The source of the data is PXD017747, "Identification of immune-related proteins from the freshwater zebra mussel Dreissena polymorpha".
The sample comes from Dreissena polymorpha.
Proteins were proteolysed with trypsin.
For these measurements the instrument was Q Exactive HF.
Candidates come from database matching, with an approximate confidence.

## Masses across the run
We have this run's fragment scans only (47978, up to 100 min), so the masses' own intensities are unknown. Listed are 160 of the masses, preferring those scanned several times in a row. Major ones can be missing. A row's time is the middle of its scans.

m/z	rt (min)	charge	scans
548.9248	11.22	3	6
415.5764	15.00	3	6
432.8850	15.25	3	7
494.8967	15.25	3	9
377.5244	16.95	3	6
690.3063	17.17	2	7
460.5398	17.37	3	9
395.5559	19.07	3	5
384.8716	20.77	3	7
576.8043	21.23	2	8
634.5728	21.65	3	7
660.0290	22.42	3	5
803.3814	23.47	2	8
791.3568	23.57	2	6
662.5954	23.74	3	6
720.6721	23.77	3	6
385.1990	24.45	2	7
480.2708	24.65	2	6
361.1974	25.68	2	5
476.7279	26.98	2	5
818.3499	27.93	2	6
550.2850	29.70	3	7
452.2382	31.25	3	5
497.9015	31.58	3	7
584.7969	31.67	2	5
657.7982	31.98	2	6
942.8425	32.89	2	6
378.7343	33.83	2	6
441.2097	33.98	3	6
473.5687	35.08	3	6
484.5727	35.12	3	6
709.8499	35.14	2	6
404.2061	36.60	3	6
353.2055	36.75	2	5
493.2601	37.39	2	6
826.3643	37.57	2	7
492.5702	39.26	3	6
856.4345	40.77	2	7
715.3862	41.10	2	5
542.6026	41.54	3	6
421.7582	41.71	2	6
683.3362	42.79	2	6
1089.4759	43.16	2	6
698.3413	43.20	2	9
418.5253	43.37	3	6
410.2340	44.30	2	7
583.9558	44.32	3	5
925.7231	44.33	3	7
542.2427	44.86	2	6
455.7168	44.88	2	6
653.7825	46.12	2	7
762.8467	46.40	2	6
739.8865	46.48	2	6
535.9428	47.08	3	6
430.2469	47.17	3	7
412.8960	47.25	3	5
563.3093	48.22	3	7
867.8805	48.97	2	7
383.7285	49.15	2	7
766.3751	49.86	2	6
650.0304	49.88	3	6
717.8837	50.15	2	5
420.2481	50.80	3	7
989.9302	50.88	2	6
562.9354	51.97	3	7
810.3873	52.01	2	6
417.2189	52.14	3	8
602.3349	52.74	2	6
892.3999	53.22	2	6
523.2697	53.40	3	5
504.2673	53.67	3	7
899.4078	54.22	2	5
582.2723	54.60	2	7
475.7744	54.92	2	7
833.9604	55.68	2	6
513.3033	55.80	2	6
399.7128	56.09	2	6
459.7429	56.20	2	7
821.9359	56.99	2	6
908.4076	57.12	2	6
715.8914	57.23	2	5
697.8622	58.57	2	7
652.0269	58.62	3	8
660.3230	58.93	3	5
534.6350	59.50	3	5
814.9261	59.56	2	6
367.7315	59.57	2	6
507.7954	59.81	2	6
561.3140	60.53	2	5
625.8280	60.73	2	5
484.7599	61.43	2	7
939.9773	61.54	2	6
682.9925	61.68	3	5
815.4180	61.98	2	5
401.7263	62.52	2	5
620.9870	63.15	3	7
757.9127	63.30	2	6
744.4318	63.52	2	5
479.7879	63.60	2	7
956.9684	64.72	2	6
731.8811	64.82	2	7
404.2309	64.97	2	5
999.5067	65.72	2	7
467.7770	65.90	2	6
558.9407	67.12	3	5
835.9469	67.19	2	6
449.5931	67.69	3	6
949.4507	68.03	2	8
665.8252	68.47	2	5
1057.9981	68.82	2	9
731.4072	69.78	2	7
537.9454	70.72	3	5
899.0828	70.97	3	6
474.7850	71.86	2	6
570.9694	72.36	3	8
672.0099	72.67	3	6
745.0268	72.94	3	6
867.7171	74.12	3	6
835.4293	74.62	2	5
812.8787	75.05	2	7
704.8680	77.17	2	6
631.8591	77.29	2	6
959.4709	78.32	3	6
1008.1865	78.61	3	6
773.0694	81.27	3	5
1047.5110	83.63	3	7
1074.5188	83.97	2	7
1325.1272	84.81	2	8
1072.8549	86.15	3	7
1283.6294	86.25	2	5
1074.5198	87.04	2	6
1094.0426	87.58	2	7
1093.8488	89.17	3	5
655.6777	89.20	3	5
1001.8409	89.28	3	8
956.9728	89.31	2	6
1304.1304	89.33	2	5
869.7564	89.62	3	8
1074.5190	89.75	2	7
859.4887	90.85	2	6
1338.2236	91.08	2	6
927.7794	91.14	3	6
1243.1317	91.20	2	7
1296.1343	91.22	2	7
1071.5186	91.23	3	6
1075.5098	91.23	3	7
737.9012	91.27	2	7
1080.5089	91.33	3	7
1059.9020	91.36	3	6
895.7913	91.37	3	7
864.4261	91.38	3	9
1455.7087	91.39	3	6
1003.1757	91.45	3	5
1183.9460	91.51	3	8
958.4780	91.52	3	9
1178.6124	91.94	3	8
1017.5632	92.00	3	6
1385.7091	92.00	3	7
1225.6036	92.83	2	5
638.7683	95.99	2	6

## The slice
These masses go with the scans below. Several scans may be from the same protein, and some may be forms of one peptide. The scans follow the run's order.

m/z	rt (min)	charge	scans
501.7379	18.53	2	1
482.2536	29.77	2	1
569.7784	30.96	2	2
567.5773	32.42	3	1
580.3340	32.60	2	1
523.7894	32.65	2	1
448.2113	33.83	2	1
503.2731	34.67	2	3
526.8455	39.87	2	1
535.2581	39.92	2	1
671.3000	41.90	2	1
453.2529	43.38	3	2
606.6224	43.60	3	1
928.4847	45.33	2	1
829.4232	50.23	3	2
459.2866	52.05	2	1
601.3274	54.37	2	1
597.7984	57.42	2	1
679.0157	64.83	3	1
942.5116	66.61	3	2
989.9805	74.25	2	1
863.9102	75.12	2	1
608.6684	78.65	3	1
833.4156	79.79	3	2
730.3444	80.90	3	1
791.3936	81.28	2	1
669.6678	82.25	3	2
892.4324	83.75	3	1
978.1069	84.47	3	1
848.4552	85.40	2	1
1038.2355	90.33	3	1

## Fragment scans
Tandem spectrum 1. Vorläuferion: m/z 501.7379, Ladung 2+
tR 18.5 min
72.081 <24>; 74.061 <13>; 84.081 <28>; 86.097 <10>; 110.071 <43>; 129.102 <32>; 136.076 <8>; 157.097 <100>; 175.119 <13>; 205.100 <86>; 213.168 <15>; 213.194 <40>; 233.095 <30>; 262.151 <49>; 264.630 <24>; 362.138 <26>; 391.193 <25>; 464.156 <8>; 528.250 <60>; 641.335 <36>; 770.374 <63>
Interpretation: TMELHESR
Confidence: 99%
Protein: SHSP domain-containing protein (DPMN_013538, A0A9D4S2L9)
Ions assigned: 175.12 = y1; 262.15 = y2; 391.19 = y3; 528.25 = y4; 264.63 = y4^2; 641.34 = y5; 770.37 = y6; 233.10 = b2; 362.14 = b3; 74.06 = a1; 205.10 = a2; 86.10 = imm(L/I); 110.07 = imm(H)

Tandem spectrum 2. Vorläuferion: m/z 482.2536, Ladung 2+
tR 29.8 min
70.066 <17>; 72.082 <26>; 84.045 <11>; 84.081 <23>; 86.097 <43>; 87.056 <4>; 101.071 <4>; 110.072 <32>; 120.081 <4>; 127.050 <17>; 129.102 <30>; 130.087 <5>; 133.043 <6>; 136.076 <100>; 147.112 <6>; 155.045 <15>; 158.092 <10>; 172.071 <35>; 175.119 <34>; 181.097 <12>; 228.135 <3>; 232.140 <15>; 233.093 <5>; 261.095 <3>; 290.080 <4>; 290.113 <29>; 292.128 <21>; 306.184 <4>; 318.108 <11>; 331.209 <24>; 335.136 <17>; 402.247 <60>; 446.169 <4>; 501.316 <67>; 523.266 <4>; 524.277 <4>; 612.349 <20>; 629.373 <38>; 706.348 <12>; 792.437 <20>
Interpretation: GNYQVAGVR
Confidence: 99%
Protein: VWFD domain-containing protein (DPMN_056666, A0A9D4HTT9)
Ions assigned: 175.12 = y1; 331.21 = y3; 402.25 = y4; 501.32 = y5; 629.37 = y6; 792.44 = y7; 172.07 = b2; 335.14 = b3; 158.09 = y1-NH3; 612.35 = y6-NH3; 155.05 = b2-NH3; 318.11 = b3-NH3; 446.17 = b4-NH3; 228.14 = internal QV; 292.13 = internal YQ; 72.08 = imm(V); 84.05 = imm(Q-NH3); 87.06 = imm(N); 101.07 = imm(Q); 136.08 = imm(Y)

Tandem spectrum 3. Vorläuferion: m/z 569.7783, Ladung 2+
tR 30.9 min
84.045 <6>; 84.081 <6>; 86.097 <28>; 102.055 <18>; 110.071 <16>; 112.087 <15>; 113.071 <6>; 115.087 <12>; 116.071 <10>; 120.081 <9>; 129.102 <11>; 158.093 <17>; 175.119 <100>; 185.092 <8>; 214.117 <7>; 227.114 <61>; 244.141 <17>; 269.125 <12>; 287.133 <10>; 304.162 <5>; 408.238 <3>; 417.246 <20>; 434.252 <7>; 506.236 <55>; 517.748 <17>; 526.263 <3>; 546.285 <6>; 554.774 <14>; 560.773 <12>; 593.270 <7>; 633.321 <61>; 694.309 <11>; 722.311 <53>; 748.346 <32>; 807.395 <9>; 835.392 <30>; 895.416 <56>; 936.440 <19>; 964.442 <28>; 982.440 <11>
Interpretation: SRFDSELER
Confidence: 99%
Protein: SHSP domain-containing protein (DPMN_013538, A0A9D4S2L9)
Ions assigned: 175.12 = y1; 304.16 = y2; 417.25 = y3; 546.29 = y4; 633.32 = y5; 748.35 = y6; 895.42 = y7; 526.26 = y8^2; 244.14 = b2; 506.24 = b4; 593.27 = b5; 722.31 = b6; 835.39 = b7; 964.44 = b8; 158.09 = y1-NH3; 287.13 = y2-NH3; 517.75 = y8-NH3^2; 227.11 = b2-NH3; 807.40 = a7; 936.44 = a8; 560.77 = precursor-H2O^2; 84.05 = imm(E-H2O); 86.10 = imm(L/I); 102.06 = imm(E); 112.09 = imm(R-NH3); 120.08 = imm(F)

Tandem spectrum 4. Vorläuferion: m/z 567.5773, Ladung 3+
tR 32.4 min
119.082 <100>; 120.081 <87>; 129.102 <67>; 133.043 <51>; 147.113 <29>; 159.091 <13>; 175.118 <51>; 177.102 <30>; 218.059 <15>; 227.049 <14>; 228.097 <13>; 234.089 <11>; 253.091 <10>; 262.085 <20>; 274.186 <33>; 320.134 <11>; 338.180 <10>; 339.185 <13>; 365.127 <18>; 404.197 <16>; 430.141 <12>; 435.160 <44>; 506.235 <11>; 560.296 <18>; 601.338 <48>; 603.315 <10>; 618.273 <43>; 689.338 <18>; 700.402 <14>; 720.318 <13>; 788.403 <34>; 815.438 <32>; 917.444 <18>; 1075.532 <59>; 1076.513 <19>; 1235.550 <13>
Interpretation: TC[Carbamidomethyl]GFC[Carbamidomethyl]GTEVERPC[Carbamidomethyl]K
Confidence: 99%
Protein: Uncharacterized protein (DPMN_103552, A0A9D4HEH7)
Ions assigned: 147.11 = y1; 404.20 = y3; 560.30 = y4; 689.34 = y5; 788.40 = y6; 917.44 = y7; 1075.53 = y9; 1235.55 = y10; 618.27 = y10^2; 720.32 = y12^2; 262.09 = b2; 129.10 = y1-H2O; 234.09 = a2; 365.13 = internal C[Carbamidomethyl]GF; 120.08 = imm(F); 133.04 = imm(C(cam))

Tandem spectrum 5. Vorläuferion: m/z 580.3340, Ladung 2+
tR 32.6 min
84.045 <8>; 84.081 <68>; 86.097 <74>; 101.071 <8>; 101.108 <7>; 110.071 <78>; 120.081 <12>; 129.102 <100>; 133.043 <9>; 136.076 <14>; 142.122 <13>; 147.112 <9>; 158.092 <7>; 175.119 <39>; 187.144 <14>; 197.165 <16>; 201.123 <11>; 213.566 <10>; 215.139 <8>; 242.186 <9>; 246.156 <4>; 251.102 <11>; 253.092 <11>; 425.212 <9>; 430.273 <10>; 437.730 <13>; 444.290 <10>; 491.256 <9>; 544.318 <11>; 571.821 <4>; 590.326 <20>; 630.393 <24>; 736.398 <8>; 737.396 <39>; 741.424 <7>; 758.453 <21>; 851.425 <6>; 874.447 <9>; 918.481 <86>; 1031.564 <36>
Interpretation: KIC[Carbamidomethyl]QSLAIAR
Confidence: 99%
Protein: Glutathione S-transferase (DPMN_004073, A0A9D4MPN1)
Ions assigned: 175.12 = y1; 246.16 = y2; 430.27 = y4; 630.39 = y6; 758.45 = y7; 918.48 = y8; 1031.56 = y9; 242.19 = b2; 158.09 = y1-NH3; 741.42 = y7-NH3; 101.11 = a1; 571.82 = precursor-NH3^2; 84.05 = imm(Q-NH3); 84.08 = imm(K-NH3); 86.10 = imm(L/I); 101.07 = imm(Q); 133.04 = imm(C(cam))
Probable second peptide in the scan: SSLHFVSASAR/2 at m/z 581.30, with 425.21 = b4; 491.26 = y5; 590.33 = y6; 737.40 = y7; 874.45 = y8

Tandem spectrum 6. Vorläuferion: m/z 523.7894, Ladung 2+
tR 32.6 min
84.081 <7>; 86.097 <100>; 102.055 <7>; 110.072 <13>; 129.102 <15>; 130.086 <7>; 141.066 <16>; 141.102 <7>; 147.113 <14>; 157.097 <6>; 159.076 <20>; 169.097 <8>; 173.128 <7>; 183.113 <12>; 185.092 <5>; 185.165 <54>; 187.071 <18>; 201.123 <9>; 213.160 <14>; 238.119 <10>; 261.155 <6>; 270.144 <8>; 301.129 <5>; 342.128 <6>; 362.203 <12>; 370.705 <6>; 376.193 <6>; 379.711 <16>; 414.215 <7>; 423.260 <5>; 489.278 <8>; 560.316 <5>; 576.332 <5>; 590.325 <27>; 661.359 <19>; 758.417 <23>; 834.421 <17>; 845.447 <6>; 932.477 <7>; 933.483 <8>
Interpretation: IVEETLTNK
Confidence: 99%
Protein: Arp2/3 complex 34 kDa subunit (DPMN_062582, A0A9D4C9Z3)
Ions assigned: 147.11 = y1; 261.16 = y2; 362.20 = y3; 576.33 = y5; 834.42 = y7; 933.48 = y8; 213.16 = b2; 129.10 = y1-H2O; 130.09 = y1-NH3; 185.17 = a2; 84.08 = imm(K-NH3); 86.10 = imm(L/I); 102.06 = imm(E)
Probable second peptide in the scan: LSSPATLNSR/2 at m/z 523.29, with 201.12 = b2; 376.19 = y3; 489.28 = y4; 590.33 = y5; 661.36 = y6; 758.42 = y7; 845.45 = y8; 932.48 = y9

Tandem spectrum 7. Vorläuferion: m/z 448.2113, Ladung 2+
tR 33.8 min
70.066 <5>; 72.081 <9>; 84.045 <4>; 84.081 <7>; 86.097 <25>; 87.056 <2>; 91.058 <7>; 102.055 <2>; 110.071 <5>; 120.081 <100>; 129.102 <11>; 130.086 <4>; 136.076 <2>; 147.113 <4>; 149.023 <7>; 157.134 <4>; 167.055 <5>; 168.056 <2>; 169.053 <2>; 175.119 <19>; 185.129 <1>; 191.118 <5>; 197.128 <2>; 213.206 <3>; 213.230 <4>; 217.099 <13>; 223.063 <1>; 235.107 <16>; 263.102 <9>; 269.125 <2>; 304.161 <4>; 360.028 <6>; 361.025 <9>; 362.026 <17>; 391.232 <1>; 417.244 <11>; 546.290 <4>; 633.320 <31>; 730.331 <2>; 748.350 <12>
Compared with scan 3, this peptide measures about 243.13 Da lighter. Shared peaks include that scan's y1, y2, y3, y4, y5 and y6. Shifted by that mass: that scan's b4 to 263.10 (b2 here).
Interpretation: FDSELER
Confidence: 99%
Protein: SHSP domain-containing protein (DPMN_013538, A0A9D4S2L9)
Ions assigned: 175.12 = y1; 304.16 = y2; 417.24 = y3; 546.29 = y4; 633.32 = y5; 748.35 = y6; 263.10 = b2; 730.33 = y6-H2O; 235.11 = a2; 84.05 = imm(E-H2O); 86.10 = imm(L/I); 102.06 = imm(E); 120.08 = imm(F)

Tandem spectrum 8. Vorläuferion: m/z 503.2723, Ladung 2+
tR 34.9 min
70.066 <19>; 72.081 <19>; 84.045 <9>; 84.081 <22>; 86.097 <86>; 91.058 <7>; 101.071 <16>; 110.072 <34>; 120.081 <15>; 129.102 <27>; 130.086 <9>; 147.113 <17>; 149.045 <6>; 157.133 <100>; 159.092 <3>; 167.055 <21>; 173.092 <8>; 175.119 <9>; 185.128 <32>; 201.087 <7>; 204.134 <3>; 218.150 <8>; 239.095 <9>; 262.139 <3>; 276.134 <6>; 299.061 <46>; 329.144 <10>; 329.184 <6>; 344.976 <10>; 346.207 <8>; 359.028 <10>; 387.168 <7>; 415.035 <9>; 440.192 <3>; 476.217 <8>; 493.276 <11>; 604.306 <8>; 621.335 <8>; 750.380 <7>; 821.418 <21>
Interpretation: AIAEQFQAK
Confidence: 99%
Protein: Uncharacterized protein (DPMN_103552, A0A9D4HEH7)
Ions assigned: 147.11 = y1; 218.15 = y2; 346.21 = y3; 493.28 = y4; 621.34 = y5; 750.38 = y6; 821.42 = y7; 185.13 = b2; 129.10 = y1-H2O; 130.09 = y1-NH3; 329.18 = y3-NH3; 604.31 = y5-NH3; 157.13 = a2; 173.09 = internal AE-CO; 201.09 = internal AE; 276.13 = internal QF; 329.14 = internal AEQ; 476.22 = internal AEQF; 84.05 = imm(E-H2O); 84.08 = imm(K-NH3); 86.10 = imm(L/I); 101.07 = imm(Q); 120.08 = imm(F)

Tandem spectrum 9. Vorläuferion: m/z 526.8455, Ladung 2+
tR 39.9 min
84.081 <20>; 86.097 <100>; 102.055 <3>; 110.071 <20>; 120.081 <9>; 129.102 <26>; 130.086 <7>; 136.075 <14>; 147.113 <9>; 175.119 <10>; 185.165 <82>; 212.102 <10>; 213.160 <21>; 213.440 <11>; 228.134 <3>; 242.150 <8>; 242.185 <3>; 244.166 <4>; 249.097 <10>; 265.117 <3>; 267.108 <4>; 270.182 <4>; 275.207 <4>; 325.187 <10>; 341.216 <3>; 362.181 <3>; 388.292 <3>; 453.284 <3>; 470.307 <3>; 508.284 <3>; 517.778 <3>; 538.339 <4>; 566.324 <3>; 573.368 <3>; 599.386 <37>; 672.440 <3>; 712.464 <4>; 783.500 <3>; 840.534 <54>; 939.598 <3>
Interpretation: LVGALPNIKK
Confidence: 99%
Protein: Glutathione S-transferase (DPMN_004073, A0A9D4MPN1)
Ions assigned: 147.11 = y1; 275.21 = y2; 388.29 = y3; 599.39 = y5; 712.46 = y6; 783.50 = y7; 840.53 = y8; 939.60 = y9; 470.31 = y9^2; 213.16 = b2; 270.18 = b3; 341.22 = b4; 129.10 = y1-H2O; 130.09 = y1-NH3; 185.17 = a2; 242.19 = a3; 212.10 = internal PN; 228.13 = internal NI; 242.15 = internal GAL; 325.19 = internal LPN; 453.28 = internal PNIK; 84.08 = imm(K-NH3); 86.10 = imm(L/I)

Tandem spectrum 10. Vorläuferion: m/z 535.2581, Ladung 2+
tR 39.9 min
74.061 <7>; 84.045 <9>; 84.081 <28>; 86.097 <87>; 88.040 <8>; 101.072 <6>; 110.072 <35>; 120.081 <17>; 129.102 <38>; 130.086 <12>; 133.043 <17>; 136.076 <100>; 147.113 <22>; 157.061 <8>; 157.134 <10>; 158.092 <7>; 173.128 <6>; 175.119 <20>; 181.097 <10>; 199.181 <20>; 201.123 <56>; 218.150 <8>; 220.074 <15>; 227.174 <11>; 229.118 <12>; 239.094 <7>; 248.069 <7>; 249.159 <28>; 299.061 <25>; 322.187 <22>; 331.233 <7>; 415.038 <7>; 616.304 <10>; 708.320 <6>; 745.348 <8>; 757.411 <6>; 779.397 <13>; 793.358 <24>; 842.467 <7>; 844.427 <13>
Interpretation: YLNQNDFR
Confidence: 90%
Protein: VWFD domain-containing protein (DPMN_056666, A0A9D4HTT9)
Ions assigned: 175.12 = y1; 322.19 = y2; 793.36 = y6; 158.09 = y1-NH3; 249.16 = a2; 84.05 = imm(Q-NH3); 86.10 = imm(L/I); 88.04 = imm(D); 101.07 = imm(Q); 120.08 = imm(F); 136.08 = imm(Y)

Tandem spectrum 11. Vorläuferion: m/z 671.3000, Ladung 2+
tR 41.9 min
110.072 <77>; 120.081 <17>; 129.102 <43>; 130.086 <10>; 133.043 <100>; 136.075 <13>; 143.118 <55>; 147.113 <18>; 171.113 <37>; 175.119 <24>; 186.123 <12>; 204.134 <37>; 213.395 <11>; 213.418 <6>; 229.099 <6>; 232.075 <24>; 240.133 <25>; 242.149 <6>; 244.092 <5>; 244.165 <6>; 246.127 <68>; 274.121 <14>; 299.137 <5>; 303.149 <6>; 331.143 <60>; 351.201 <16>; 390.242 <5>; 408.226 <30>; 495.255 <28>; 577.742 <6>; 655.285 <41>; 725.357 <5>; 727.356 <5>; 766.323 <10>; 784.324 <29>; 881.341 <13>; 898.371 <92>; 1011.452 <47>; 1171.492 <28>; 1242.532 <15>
Interpretation: VAC[Carbamidomethyl]LNEC[Carbamidomethyl]SGFGK
Confidence: 99%
Protein: VWFD domain-containing protein (DPMN_056666, A0A9D4HTT9)
Ions assigned: 147.11 = y1; 204.13 = y2; 351.20 = y3; 408.23 = y4; 495.26 = y5; 655.29 = y6; 784.32 = y7; 898.37 = y8; 1011.45 = y9; 1171.49 = y10; 1242.53 = y11; 171.11 = b2; 331.14 = b3; 129.10 = y1-H2O; 130.09 = y1-NH3; 186.12 = y2-H2O; 766.32 = y7-H2O; 881.34 = y8-NH3; 577.74 = y10-NH3^2; 143.12 = a2; 303.15 = a3; 232.08 = internal AC[Carbamidomethyl]; 244.09 = internal NE; 246.13 = internal C[Carbamidomethyl]L-CO; 274.12 = internal C[Carbamidomethyl]L; 120.08 = imm(F); 133.04 = imm(C(cam))

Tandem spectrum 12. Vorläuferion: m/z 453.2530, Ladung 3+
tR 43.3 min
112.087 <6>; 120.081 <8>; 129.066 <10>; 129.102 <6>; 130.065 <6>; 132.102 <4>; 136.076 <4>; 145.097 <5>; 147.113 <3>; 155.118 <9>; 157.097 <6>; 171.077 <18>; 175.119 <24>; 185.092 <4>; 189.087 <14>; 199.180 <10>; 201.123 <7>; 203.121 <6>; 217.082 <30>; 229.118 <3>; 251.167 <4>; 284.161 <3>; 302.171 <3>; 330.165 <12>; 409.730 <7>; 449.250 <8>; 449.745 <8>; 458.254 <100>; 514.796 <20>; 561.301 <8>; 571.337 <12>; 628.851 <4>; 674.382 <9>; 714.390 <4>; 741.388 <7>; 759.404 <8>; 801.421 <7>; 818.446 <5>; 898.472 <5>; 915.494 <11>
Interpretation: TDIIPSTEGIRR
Confidence: 99%
Protein: Uncharacterized protein (DPMN_064730, A0A9D4CCR3)
Ions assigned: 175.12 = y1; 251.17 = y4^2; 818.45 = y7; 409.73 = y7^2; 915.49 = y8; 458.25 = y8^2; 514.80 = y9^2; 571.34 = y10^2; 628.85 = y11^2; 217.08 = b2; 330.17 = b3; 714.39 = y6-NH3; 801.42 = y7-NH3; 898.47 = y8-NH3; 449.25 = y8-H2O^2; 449.75 = y8-NH3^2; 189.09 = a2; 302.17 = a3; 157.10 = internal PS-CO; 185.09 = internal PS; 201.12 = internal DI-CO; 229.12 = internal DI; 112.09 = imm(R-NH3)

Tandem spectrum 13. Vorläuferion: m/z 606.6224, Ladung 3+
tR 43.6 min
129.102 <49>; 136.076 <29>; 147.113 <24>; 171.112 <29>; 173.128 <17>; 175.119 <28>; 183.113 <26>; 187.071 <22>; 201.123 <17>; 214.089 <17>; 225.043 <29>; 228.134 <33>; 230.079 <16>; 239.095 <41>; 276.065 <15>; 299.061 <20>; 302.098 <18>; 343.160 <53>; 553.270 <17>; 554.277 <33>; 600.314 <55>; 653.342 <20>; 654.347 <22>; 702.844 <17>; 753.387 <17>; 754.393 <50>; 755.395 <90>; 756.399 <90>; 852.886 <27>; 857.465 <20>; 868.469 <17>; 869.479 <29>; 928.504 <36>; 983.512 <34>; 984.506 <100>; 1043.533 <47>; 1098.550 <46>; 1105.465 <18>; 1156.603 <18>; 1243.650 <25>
Interpretation: IGEDC[Carbamidomethyl]SLDATRPPQMK
Confidence: 99%
Protein: VWFD domain-containing protein (DPMN_056666, A0A9D4HTT9)
Ions assigned: 147.11 = y1; 600.31 = y5; 857.47 = y7; 928.50 = y8; 1043.53 = y9; 1156.60 = y10; 1243.65 = y11; 852.89 = y15^2; 171.11 = b2; 129.10 = y1-H2O; 302.10 = internal GED

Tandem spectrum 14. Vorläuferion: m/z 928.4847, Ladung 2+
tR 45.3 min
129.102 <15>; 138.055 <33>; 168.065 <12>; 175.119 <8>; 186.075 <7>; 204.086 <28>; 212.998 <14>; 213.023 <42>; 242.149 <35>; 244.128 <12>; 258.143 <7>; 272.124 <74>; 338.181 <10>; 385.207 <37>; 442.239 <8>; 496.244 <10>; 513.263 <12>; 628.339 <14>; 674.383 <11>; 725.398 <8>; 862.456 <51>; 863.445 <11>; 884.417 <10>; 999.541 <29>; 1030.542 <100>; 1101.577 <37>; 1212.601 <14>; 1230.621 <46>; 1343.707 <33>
Interpretation: DGVLQIEAPAPHSVSAHK
Confidence: 99%
Protein: SHSP domain-containing protein (DPMN_013538, A0A9D4S2L9)
Ions assigned: 442.24 = y4; 628.34 = y6; 862.46 = y8; 1030.54 = y10; 1101.58 = y11; 1230.62 = y12; 1343.71 = y13; 272.12 = b3; 385.21 = b4; 513.26 = b5; 129.10 = y1-H2O; 338.18 = y3-NH3; 1212.60 = y12-H2O; 496.24 = b5-NH3; 244.13 = a3; 242.15 = internal LQ; 258.14 = internal VSA

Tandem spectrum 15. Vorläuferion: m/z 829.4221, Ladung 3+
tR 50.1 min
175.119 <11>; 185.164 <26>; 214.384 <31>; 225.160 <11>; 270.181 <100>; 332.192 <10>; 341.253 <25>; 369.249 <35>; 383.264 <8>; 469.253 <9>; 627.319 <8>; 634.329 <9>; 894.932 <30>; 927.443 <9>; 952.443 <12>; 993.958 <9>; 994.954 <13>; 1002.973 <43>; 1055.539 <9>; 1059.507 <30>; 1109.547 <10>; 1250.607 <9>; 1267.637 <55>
Interpretation: VGIVITDGTSFEPDKTAQSAHNAK
Confidence: 90%
Protein: Uncharacterized protein (DPMN_103552, A0A9D4HEH7)
Ions assigned: 332.19 = y3; 469.25 = y4; 627.32 = y6; 1267.64 = y12; 634.33 = y12^2; 894.93 = y17^2; 952.44 = y18^2; 1002.97 = y19^2; 1059.51 = y20^2; 270.18 = b3; 369.25 = b4; 1250.61 = y12-NH3; 993.96 = y19-H2O^2; 341.25 = a4; 383.26 = internal GIVI

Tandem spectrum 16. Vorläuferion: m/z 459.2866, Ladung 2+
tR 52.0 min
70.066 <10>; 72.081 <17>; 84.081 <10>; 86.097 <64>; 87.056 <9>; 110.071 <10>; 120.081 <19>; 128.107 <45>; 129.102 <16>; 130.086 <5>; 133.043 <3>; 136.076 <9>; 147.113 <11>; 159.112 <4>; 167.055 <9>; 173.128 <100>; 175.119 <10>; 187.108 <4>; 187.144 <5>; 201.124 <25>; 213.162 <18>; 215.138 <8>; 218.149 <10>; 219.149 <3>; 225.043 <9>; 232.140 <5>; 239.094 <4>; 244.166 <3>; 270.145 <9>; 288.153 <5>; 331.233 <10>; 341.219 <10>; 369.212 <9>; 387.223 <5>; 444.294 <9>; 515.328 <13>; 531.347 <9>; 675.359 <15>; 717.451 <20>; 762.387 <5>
Interpretation: SLSVTLGLK
Confidence: 95%
Protein: Uncharacterized protein (DPMN_194463, A0A9D3XYP0)
Ions assigned: 147.11 = y1; 531.35 = y5; 717.45 = y7; 201.12 = b2; 288.15 = b3; 387.22 = b4; 129.10 = y1-H2O; 130.09 = y1-NH3; 270.15 = b3-H2O; 369.21 = b4-H2O; 173.13 = a2; 159.11 = internal SV-CO; 187.11 = internal SV; 187.14 = internal TL-CO; 215.14 = internal TL; 72.08 = imm(V); 84.08 = imm(K-NH3); 86.10 = imm(L/I)

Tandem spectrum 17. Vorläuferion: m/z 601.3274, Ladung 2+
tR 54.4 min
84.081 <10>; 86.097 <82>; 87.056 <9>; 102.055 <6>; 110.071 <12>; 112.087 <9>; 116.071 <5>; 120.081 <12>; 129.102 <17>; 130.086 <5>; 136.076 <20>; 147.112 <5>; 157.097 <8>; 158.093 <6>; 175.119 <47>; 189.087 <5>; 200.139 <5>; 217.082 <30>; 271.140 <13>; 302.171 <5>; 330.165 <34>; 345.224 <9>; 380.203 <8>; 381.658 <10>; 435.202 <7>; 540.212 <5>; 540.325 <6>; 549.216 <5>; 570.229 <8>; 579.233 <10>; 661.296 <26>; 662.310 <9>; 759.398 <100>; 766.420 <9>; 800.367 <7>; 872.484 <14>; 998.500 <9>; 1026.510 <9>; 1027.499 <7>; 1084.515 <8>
Compared with scan 12, the neutral mass is about 156.10 Da lighter. Recurring here: scan 12's b2, b3 and y1. Shifted by that mass, divided by the ion's charge: scan 12's y8 to 759.40 (y7 here), y8^2 to 380.20 (y7^2 here).
Interpretation: TDIIPSTEGIR
Confidence: 95%
Protein: Uncharacterized protein (DPMN_064730, A0A9D4CCR3)
Ions assigned: 175.12 = y1; 345.22 = y3; 759.40 = y7; 380.20 = y7^2; 872.48 = y8; 217.08 = b2; 330.17 = b3; 158.09 = y1-NH3; 189.09 = a2; 302.17 = a3; 86.10 = imm(L/I); 102.06 = imm(E); 112.09 = imm(R-NH3)

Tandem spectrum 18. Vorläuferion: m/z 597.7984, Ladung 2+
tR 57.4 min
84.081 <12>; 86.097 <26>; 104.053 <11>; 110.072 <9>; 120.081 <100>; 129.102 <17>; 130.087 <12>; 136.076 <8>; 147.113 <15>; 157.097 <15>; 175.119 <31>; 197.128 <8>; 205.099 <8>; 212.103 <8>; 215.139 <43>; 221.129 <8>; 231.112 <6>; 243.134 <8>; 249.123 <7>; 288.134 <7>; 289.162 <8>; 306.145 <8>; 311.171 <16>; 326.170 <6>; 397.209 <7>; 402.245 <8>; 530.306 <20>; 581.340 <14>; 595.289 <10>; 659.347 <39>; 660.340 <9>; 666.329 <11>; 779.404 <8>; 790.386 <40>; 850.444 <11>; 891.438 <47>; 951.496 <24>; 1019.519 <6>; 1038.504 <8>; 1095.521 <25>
Interpretation: VGFTMEQLNR
Confidence: 99%
Protein: Uncharacterized protein (DPMN_064730, A0A9D4CCR3)
Ions assigned: 175.12 = y1; 289.16 = y2; 402.25 = y3; 530.31 = y4; 659.35 = y5; 790.39 = y6; 891.44 = y7; 1038.50 = y8; 1095.52 = y9; 157.10 = b2; 129.10 = a2; 205.10 = internal GF; 221.13 = internal FT-CO; 231.11 = internal FT-H2O; 249.12 = internal FT; 288.13 = internal GFT-H2O; 306.15 = internal GFT; 86.10 = imm(L/I); 104.05 = imm(M); 120.08 = imm(F)

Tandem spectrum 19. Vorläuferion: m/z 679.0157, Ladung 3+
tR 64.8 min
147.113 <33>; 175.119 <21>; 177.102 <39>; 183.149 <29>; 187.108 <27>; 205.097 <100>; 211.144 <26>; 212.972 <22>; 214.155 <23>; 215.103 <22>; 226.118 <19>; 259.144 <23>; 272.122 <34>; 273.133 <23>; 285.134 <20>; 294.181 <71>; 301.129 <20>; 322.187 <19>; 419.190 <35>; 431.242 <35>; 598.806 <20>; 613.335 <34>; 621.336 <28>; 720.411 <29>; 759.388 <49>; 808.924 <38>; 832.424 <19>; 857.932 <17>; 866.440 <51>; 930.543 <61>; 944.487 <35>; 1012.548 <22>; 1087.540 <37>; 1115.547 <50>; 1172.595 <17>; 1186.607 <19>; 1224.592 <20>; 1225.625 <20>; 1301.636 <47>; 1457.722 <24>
Interpretation: FGVDVYEGRPLLEEHFK
Confidence: 99%
Protein: Glutathione S-transferase (DPMN_004073, A0A9D4MPN1)
Ions assigned: 147.11 = y1; 294.18 = y2; 431.24 = y3; 1012.55 = y8; 613.34 = y10^2; 759.39 = y12^2; 808.92 = y13^2; 866.44 = y14^2; 944.49 = y16^2; 205.10 = b2; 419.19 = b4; 857.93 = y14-NH3^2; 177.10 = a2; 183.15 = internal PL-CO; 187.11 = internal VD-CO; 211.14 = internal PL; 215.10 = internal VD; 272.12 = internal GVD; 285.13 = internal HF

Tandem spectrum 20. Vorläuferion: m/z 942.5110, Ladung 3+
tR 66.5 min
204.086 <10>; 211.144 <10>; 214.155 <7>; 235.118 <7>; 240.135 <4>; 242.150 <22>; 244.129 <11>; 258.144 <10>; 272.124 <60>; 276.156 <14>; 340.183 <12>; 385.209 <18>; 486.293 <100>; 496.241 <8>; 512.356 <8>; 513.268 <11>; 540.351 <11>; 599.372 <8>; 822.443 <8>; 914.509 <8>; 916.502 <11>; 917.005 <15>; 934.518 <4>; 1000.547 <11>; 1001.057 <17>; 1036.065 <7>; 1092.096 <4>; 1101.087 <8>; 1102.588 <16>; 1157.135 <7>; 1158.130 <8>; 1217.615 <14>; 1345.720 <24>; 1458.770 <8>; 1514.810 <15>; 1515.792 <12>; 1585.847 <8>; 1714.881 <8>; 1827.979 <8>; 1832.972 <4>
Relative to scan 14, the neutral mass is about 969.56 Da heavier. The peaks in common include that scan's b3, b4 and b5.
Interpretation: DGVLQIEAPAPHSVSAHKEFLIPIEK
Confidence: 90%
Protein: SHSP domain-containing protein (DPMN_013538, A0A9D4S2L9)
Ions assigned: 276.16 = y2; 486.29 = y4; 599.37 = y5; 916.50 = y16^2; 1000.55 = y18^2; 1036.07 = y19^2; 1157.14 = y21^2; 272.12 = b3; 385.21 = b4; 513.27 = b5; 258.14 = y2-H2O; 496.24 = b5-NH3; 244.13 = a3; 211.14 = internal IP; 214.16 = internal LQ-CO; 235.12 = internal PH; 240.14 = internal APA; 242.15 = internal LQ; 917.01 = y16^2 isotope; 1001.06 = y18^2 isotope

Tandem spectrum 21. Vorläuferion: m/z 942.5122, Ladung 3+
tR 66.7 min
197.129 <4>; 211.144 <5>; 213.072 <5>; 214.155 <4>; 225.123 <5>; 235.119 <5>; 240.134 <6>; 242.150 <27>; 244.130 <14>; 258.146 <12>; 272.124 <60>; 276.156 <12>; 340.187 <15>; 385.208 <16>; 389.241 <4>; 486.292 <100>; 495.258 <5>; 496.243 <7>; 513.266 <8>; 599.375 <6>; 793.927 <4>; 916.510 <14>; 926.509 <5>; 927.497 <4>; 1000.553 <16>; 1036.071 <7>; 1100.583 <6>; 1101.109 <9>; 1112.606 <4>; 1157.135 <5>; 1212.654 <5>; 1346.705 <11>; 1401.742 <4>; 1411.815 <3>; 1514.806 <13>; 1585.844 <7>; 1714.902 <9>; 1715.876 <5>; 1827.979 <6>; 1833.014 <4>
Same precursor as scan 20 and at about the same time. The peaks in common include that scan's b5, y2, y4, y5, y16^2, y18^2, y19^2 and y21^2.
Interpretation: DGVLQIEAPAPHSVSAHKEFLIPIEK
Confidence: 90%
Protein: SHSP domain-containing protein (DPMN_013538, A0A9D4S2L9)
Ions assigned: 276.16 = y2; 389.24 = y3; 486.29 = y4; 599.38 = y5; 916.51 = y16^2; 1000.55 = y18^2; 1036.07 = y19^2; 1100.58 = y20^2; 1157.14 = y21^2; 272.12 = b3; 385.21 = b4; 513.27 = b5; 258.15 = y2-H2O; 1212.65 = y22-NH3^2; 495.26 = b5-H2O; 496.24 = b5-NH3; 244.13 = a3; 211.14 = internal IP; 214.16 = internal LQ-CO; 235.12 = internal PH; 240.13 = internal APA; 242.15 = internal LQ; 340.19 = internal PIE

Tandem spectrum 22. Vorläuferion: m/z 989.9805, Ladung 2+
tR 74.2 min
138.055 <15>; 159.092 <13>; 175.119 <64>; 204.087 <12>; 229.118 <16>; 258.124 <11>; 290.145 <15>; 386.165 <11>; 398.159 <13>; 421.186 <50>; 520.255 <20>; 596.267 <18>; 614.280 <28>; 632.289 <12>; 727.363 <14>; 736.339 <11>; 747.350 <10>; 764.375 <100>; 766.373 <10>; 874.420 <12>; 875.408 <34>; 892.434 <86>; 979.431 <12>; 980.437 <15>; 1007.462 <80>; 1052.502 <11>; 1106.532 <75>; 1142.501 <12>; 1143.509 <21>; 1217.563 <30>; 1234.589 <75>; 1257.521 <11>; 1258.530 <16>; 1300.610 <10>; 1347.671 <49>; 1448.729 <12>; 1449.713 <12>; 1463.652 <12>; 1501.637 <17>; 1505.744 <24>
Interpretation: LDTGSGTLQVDQPFVMDR
Confidence: 99%
Protein: SHSP domain-containing protein (DPMN_013538, A0A9D4S2L9)
Ions assigned: 175.12 = y1; 290.15 = y2; 421.19 = y3; 520.26 = y4; 764.38 = y6; 892.43 = y7; 1007.46 = y8; 1106.53 = y9; 1234.59 = y10; 1347.67 = y11; 1448.73 = y12; 1505.74 = y13; 229.12 = b2; 632.29 = b7; 747.35 = y6-NH3; 874.42 = y7-H2O; 875.41 = y7-NH3; 1217.56 = y10-NH3; 614.28 = b7-H2O; 727.36 = b8-H2O

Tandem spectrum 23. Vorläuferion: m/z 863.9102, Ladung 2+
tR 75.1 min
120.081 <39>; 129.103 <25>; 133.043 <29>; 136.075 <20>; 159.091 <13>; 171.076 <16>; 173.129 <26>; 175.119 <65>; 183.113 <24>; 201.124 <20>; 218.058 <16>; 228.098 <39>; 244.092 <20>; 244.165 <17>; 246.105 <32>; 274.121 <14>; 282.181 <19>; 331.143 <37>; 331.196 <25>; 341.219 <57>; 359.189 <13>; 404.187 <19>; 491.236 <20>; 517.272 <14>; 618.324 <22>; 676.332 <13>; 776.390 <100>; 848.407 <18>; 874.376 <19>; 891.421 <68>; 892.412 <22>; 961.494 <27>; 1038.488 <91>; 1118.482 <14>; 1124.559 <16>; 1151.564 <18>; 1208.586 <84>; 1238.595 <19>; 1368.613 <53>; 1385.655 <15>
Interpretation: TSGLC[Carbamidomethyl]GLFDGTTINDR
Confidence: 99%
Protein: VWFD domain-containing protein (DPMN_056666, A0A9D4HTT9)
Ions assigned: 175.12 = y1; 404.19 = y3; 517.27 = y4; 618.32 = y5; 776.39 = y7; 891.42 = y8; 1038.49 = y9; 1151.56 = y10; 1208.59 = y11; 1368.61 = y12; 246.11 = b3; 359.19 = b4; 874.38 = y8-NH3; 171.08 = b2-H2O; 228.10 = b3-H2O; 331.20 = a4; 218.06 = internal C[Carbamidomethyl]G; 274.12 = internal LC[Carbamidomethyl]; 331.14 = internal GLC[Carbamidomethyl]; 120.08 = imm(F); 133.04 = imm(C(cam))

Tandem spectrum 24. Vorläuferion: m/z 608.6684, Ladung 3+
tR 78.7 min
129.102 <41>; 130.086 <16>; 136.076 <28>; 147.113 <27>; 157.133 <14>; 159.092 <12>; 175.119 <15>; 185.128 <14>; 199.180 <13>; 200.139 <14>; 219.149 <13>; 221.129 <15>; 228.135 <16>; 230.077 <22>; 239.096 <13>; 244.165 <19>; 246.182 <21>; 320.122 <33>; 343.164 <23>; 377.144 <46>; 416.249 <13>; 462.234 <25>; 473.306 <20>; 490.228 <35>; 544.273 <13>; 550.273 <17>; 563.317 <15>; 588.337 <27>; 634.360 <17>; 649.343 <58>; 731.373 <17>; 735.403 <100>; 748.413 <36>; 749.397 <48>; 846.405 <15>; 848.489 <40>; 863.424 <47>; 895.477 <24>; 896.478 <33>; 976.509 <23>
Interpretation: KTSVFADNLIFDNLVK
Confidence: 99%
Protein: VWFD domain-containing protein (DPMN_056666, A0A9D4HTT9)
Ions assigned: 147.11 = y1; 246.18 = y2; 473.31 = y4; 588.34 = y5; 735.40 = y6; 848.49 = y7; 159.09 = b3^2; 416.25 = b4; 563.32 = b5; 634.36 = b6; 863.42 = b8; 976.51 = b9; 129.10 = y1-H2O; 130.09 = y1-NH3; 731.37 = b7-H2O; 846.41 = b8-NH3; 200.14 = internal NL-CO; 228.14 = internal NL; 230.08 = internal DN; 343.16 = internal DNL; 377.14 = internal FDN; 490.23 = internal IFDN

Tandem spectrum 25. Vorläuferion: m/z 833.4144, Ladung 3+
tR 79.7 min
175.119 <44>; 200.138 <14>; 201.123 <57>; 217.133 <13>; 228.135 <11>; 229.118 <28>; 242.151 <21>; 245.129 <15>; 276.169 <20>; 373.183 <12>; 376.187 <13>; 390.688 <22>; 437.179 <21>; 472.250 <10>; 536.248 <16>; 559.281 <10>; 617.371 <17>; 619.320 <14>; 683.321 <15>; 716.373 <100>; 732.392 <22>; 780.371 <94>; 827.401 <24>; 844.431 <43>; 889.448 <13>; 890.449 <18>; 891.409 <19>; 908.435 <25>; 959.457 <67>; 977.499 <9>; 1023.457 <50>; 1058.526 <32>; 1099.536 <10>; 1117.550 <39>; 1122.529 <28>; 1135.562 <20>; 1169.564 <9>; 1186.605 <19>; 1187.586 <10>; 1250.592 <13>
Interpretation: DLFKLDTGSGTLQVDQPFVM[Oxidation]DR
Confidence: 99%
Protein: SHSP domain-containing protein (DPMN_013538, A0A9D4S2L9)
Ions assigned: 175.12 = y1; 437.18 = y3; 536.25 = y4; 683.32 = y5; 780.37 = y6; 390.69 = y6^2; 908.44 = y7; 1023.46 = y8; 1122.53 = y9; 1250.59 = y10; 229.12 = b2; 376.19 = b3; 617.37 = b5; 732.39 = b6; 890.45 = b8; 977.50 = b9; 1135.56 = b11; 373.18 = y3-CH4SO; 472.25 = y4-CH4SO; 619.32 = y5-CH4SO; 716.37 = y6-CH4SO; 844.43 = y7-CH4SO; 891.41 = y7-NH3; 959.46 = y8-CH4SO; 1058.53 = y9-CH4SO; 1117.55 = b11-H2O; 559.28 = b11-H2O^2; 201.12 = a2; 827.40 = precursor-H2O^3; 200.14 = internal QV-CO; 217.13 = internal PF-CO; 228.14 = internal QV; 242.15 = internal LQ; 245.13 = internal PF; 276.17 = internal FK

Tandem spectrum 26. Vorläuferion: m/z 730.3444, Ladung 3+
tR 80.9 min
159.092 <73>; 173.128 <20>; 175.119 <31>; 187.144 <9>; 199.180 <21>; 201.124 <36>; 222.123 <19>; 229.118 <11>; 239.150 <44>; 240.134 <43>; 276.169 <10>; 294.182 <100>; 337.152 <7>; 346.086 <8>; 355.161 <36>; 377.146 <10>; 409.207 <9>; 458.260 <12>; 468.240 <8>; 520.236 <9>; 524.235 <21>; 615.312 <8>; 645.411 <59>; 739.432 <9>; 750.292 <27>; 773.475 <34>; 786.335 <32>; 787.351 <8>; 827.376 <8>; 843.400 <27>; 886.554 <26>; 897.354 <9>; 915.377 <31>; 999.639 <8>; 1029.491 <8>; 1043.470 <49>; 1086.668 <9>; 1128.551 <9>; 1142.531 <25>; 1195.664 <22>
Interpretation: QKDLFNDWVKEFDDDFK
Confidence: 90%
Protein: SHSP domain-containing protein (DPMN_013538, A0A9D4S2L9)
Ions assigned: 294.18 = y2; 409.21 = y3; 524.24 = y4; 786.34 = y6; 915.38 = y7; 1043.47 = y8; 1142.53 = y9; 276.17 = y2-H2O; 897.35 = y7-H2O; 239.15 = b2-H2O; 240.13 = b2-NH3; 355.16 = b3-NH3; 468.24 = b4-NH3; 615.31 = b5-NH3; 843.40 = b7-H2O; 1029.49 = b8-H2O; 1128.55 = b9-H2O; 201.12 = internal DL-CO; 229.12 = internal DL; 346.09 = internal DDD; 377.15 = internal FND; 159.09 = imm(W)

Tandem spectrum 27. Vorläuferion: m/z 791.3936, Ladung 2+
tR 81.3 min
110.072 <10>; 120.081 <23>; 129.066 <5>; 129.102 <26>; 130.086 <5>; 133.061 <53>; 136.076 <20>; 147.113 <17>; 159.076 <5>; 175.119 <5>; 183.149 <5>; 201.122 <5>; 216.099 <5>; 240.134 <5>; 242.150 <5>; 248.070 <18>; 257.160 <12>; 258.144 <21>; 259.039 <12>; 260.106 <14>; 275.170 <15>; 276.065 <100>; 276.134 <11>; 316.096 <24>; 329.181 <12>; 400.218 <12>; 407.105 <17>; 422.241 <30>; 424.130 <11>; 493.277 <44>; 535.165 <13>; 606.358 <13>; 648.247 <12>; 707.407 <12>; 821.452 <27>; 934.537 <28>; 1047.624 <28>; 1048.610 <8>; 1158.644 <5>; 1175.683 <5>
Interpretation: DC[Carbamidomethyl]MQLLNTIAFQK
Confidence: 99%
Protein: VWFD domain-containing protein (DPMN_056666, A0A9D4HTT9)
Ions assigned: 147.11 = y1; 275.17 = y2; 422.24 = y3; 493.28 = y4; 606.36 = y5; 707.41 = y6; 821.45 = y7; 934.54 = y8; 1047.62 = y9; 1175.68 = y10; 276.07 = b2; 407.11 = b3; 535.17 = b4; 648.25 = b5; 129.10 = y1-H2O; 130.09 = y1-NH3; 257.16 = y2-H2O; 258.14 = y2-NH3; 1158.64 = y10-NH3; 248.07 = a2; 216.10 = internal NT; 242.15 = internal QL; 260.11 = internal MQ; 276.13 = internal FQ; 329.18 = internal LNT; 400.22 = internal NTIA; 120.08 = imm(F)

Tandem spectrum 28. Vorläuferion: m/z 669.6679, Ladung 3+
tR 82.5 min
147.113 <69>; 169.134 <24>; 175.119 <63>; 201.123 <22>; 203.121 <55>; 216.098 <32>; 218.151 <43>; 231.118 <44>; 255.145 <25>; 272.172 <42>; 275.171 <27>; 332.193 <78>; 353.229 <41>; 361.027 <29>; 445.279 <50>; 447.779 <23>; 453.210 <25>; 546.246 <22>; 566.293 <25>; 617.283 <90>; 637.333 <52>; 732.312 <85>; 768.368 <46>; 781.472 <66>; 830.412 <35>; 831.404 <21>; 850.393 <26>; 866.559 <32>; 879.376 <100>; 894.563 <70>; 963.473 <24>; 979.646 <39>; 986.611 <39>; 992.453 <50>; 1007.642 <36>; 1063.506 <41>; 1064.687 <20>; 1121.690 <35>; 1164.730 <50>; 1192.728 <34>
Interpretation: NTDIDKYIYLMALYDR
Confidence: 99%
Protein: Malic enzyme N-terminal domain-containing protein (DPMN_050876, A0A9D4CID9)
Ions assigned: 175.12 = y1; 453.21 = y3; 566.29 = y4; 637.33 = y5; 768.37 = y6; 216.10 = b2; 850.39 = b7; 963.47 = b8
Probable second peptide in the scan: MVVTGAAAEIALFDAC[Carbamidomethyl]NPR/3 at m/z 669.33, with 231.12 = b2; 272.17 = y2; 546.25 = y4; 617.28 = y5; 732.31 = y6; 830.41 = b9; 879.38 = y7; 1063.51 = y9

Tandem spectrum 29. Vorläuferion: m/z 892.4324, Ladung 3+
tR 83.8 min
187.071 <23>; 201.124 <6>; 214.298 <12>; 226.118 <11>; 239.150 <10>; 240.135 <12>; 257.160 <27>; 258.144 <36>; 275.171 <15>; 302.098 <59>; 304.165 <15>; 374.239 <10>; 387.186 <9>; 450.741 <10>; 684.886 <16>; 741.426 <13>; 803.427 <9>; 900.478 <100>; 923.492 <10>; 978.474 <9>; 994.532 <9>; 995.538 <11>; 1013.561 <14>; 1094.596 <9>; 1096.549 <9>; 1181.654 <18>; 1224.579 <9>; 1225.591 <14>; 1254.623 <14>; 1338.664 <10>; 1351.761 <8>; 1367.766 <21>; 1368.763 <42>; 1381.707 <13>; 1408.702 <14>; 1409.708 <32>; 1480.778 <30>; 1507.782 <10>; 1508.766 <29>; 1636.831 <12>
Interpretation: GMLLNGMDVNYDGNPALPGDELLTR
Confidence: 60%
Protein: Uncharacterized protein (DPMN_064730, A0A9D4CCR3), if the peptide is right
Ions assigned: 803.43 = y7; 900.48 = y8; 450.74 = y8^2; 1013.56 = y9; 1181.65 = y11; 302.10 = internal GDE

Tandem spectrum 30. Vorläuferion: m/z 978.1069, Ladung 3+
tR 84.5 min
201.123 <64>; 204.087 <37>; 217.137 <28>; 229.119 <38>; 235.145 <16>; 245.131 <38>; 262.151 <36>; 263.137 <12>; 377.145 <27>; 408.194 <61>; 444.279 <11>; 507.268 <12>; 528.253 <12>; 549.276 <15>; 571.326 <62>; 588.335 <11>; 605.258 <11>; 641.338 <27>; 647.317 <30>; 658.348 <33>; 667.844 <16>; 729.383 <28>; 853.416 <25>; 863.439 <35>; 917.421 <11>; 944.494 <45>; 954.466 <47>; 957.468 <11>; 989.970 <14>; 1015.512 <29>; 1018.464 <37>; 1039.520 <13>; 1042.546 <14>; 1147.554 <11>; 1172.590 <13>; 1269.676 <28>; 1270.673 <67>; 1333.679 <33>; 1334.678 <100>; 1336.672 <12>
Relative to scan 1, this peptide measures about 1929.84 Da heavier. Recurring here: that scan's y2, y4 and y5.
Interpretation: DLFNDWVKEFDDDFKTM[Oxidation]ELHESR
Confidence: 90%
Protein: SHSP domain-containing protein (DPMN_013538, A0A9D4S2L9)
Ions assigned: 262.15 = y2; 528.25 = y4; 641.34 = y5; 917.42 = y7; 1018.46 = y8; 647.32 = y10^2; 229.12 = b2; 605.26 = b5; 1147.55 = b9; 853.42 = y7-CH4SO; 954.47 = y8-CH4SO; 201.12 = a2; 377.15 = internal FND
Probable second peptide in the scan: MLYVIPFSM[Oxidation]GPIGSPLSK/2 at m/z 977.02, with 245.13 = b2; 408.19 = b3; 444.28 = y4; 507.27 = b4; 588.34 = y6; 1333.68 = y13

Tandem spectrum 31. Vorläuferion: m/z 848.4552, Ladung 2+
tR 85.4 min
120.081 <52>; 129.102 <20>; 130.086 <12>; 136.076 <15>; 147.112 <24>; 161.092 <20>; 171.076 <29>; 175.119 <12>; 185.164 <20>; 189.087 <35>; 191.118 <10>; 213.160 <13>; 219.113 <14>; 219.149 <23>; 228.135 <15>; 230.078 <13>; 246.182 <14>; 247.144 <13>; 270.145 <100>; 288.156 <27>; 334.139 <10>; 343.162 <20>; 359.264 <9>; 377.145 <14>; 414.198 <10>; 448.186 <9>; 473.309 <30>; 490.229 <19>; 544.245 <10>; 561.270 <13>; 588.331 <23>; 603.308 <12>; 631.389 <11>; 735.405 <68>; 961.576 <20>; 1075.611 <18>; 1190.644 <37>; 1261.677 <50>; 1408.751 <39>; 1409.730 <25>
Relative to scan 24, this peptide measures about 128.09 Da lighter. Shared peaks include scan 24's y1, y2, y4, y5 and y6. Moved by the same mass: scan 24's b4 to 288.16 (b3 here).
Interpretation: TSVFADNLIFDNLVK
Confidence: 99%
Protein: VWFD domain-containing protein (DPMN_056666, A0A9D4HTT9)
Ions assigned: 147.11 = y1; 246.18 = y2; 359.26 = y3; 473.31 = y4; 588.33 = y5; 735.41 = y6; 961.58 = y8; 1075.61 = y9; 1190.64 = y10; 1261.68 = y11; 1408.75 = y12; 189.09 = b2; 288.16 = b3; 129.10 = y1-H2O; 130.09 = y1-NH3; 171.08 = b2-H2O; 270.15 = b3-H2O; 161.09 = a2; 185.16 = internal LV-CO; 191.12 = internal FA-CO; 213.16 = internal LV; 219.11 = internal FA; 219.15 = internal VF-CO; 228.14 = internal NL; 230.08 = internal DN; 247.14 = internal VF; 334.14 = internal FAD; 343.16 = internal DNL; 377.15 = internal FDN; 414.20 = internal ADNL; 448.19 = internal FADN; 490.23 = internal IFDN; 120.08 = imm(F)

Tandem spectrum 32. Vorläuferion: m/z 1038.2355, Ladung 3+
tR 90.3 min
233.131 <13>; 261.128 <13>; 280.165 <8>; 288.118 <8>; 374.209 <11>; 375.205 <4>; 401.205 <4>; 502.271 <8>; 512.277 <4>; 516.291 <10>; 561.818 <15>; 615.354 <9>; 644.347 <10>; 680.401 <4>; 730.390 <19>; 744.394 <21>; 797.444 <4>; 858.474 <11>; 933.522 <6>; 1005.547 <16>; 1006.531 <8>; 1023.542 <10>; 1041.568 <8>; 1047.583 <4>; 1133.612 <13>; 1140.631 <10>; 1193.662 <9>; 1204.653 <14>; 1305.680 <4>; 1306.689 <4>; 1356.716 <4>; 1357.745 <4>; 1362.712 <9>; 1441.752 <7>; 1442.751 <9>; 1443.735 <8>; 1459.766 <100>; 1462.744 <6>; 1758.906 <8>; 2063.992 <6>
Interpretation: M[Oxidation]ILQLEPVTVLTGELPGTAQFTLQNLNR
Confidence: 90%
Protein: Uncharacterized protein (DPMN_064730, A0A9D4CCR3)
Ions assigned: 516.29 = y4; 644.35 = y5; 858.47 = y7; 1005.55 = y8; 1133.61 = y9; 1204.65 = y10; 1305.68 = y11; 1362.71 = y12; 1459.77 = y13; 730.39 = y13^2; 1758.91 = y16; 261.13 = b2; 374.21 = b3; 502.27 = b4; 615.35 = b5; 744.39 = b6; 1041.57 = b9; 1140.63 = b10; 1441.75 = y13-H2O; 1442.75 = y13-NH3; 680.40 = b6-CH4SO; 1023.54 = b9-H2O; 233.13 = a2; 288.12 = internal TGE; 401.21 = internal LTGE; 1306.69 = y11 isotope

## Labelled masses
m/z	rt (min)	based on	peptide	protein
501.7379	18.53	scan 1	TMELHESR	SHSP domain-containing protein (A0A9D4S2L9)
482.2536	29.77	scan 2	GNYQVAGVR	VWFD domain-containing protein (A0A9D4HTT9)
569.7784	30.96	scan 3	SRFDSELER	SHSP domain-containing protein (A0A9D4S2L9)
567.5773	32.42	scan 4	TC[Carbamidomethyl]GFC[Carbamidomethyl]GTEVERPC[Carbamidomethyl]K	Uncharacterized protein (A0A9D4HEH7)
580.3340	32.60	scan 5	KIC[Carbamidomethyl]QSLAIAR	Glutathione S-transferase (A0A9D4MPN1)
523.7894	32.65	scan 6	IVEETLTNK	Arp2/3 complex 34 kDa subunit (A0A9D4C9Z3)
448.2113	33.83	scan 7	FDSELER	SHSP domain-containing protein (A0A9D4S2L9)
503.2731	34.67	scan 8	AIAEQFQAK	Uncharacterized protein (A0A9D4HEH7)
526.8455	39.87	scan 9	LVGALPNIKK	Glutathione S-transferase (A0A9D4MPN1)
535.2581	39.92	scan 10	YLNQNDFR	VWFD domain-containing protein (A0A9D4HTT9)
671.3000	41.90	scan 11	VAC[Carbamidomethyl]LNEC[Carbamidomethyl]SGFGK	VWFD domain-containing protein (A0A9D4HTT9)
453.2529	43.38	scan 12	TDIIPSTEGIRR	Uncharacterized protein (A0A9D4CCR3)
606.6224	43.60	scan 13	IGEDC[Carbamidomethyl]SLDATRPPQMK	VWFD domain-containing protein (A0A9D4HTT9)
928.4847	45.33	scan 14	DGVLQIEAPAPHSVSAHK	SHSP domain-containing protein (A0A9D4S2L9)
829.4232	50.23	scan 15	VGIVITDGTSFEPDKTAQSAHNAK	Uncharacterized protein (A0A9D4HEH7)
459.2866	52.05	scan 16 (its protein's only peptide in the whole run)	SLSVTLGLK	Uncharacterized protein (A0A9D3XYP0) (rests on one peptide)
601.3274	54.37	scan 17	TDIIPSTEGIR	Uncharacterized protein (A0A9D4CCR3)
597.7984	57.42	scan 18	VGFTMEQLNR	Uncharacterized protein (A0A9D4CCR3)
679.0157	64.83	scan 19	FGVDVYEGRPLLEEHFK	Glutathione S-transferase (A0A9D4MPN1)
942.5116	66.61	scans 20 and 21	DGVLQIEAPAPHSVSAHKEFLIPIEK	SHSP domain-containing protein (A0A9D4S2L9)
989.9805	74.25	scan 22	LDTGSGTLQVDQPFVMDR	SHSP domain-containing protein (A0A9D4S2L9)
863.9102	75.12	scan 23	TSGLC[Carbamidomethyl]GLFDGTTINDR	VWFD domain-containing protein (A0A9D4HTT9)
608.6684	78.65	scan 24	KTSVFADNLIFDNLVK	VWFD domain-containing protein (A0A9D4HTT9)
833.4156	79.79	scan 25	DLFKLDTGSGTLQVDQPFVM[Oxidation]DR	SHSP domain-containing protein (A0A9D4S2L9)
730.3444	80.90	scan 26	QKDLFNDWVKEFDDDFK	SHSP domain-containing protein (A0A9D4S2L9)
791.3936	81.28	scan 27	DC[Carbamidomethyl]MQLLNTIAFQK	VWFD domain-containing protein (A0A9D4HTT9)
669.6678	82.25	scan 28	NTDIDKYIYLMALYDR	Malic enzyme N-terminal domain-containing protein (A0A9D4CID9)
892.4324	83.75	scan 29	GMLLNGMDVNYDGNPALPGDELLTR (uncertain)	Uncharacterized protein (A0A9D4CCR3), if the peptide is right
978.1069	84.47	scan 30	DLFNDWVKEFDDDFKTM[Oxidation]ELHESR	SHSP domain-containing protein (A0A9D4S2L9)
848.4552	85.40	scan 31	TSVFADNLIFDNLVK	VWFD domain-containing protein (A0A9D4HTT9)
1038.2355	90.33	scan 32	M[Oxidation]ILQLEPVTVLTGELPGTAQFTLQNLNR	Uncharacterized protein (A0A9D4CCR3)

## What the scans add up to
- Scans 1, 3, 7, 14, 20, 21, 22, 25, 26 and 30: 9 peptides of SHSP domain-containing protein (DPMN_013538, A0A9D4S2L9). These scans cover residues 19-52, 56-77 and 147-172 of its 176 residues.
- Scans 2, 10, 11, 13, 23, 24, 27 and 31: 8 peptides of VWFD domain-containing protein (DPMN_056666, A0A9D4HTT9). These scans cover residues 212-219, 541-556, 686-698, 791-802, 815-830, 847-862 and 880-888 of its 1013 residues.
- Scans 4, 8 and 15: 3 peptides of Uncharacterized protein (DPMN_103552, A0A9D4HEH7). These scans cover residues 665-688, 731-739 and 1611-1624 of its 1768 residues.
- Scans 5, 9 and 19: 3 peptides of Glutathione S-transferase (DPMN_004073, A0A9D4MPN1). These scans cover residues 60-69 and 174-200 of its 210 residues.
- Scans 12, 17, 18 and 32: 4 peptides of Uncharacterized protein (DPMN_064730, A0A9D4CCR3). These scans cover residues 44-55, 104-131 and 306-315 of its 392 residues. Scan 29 may belong here too.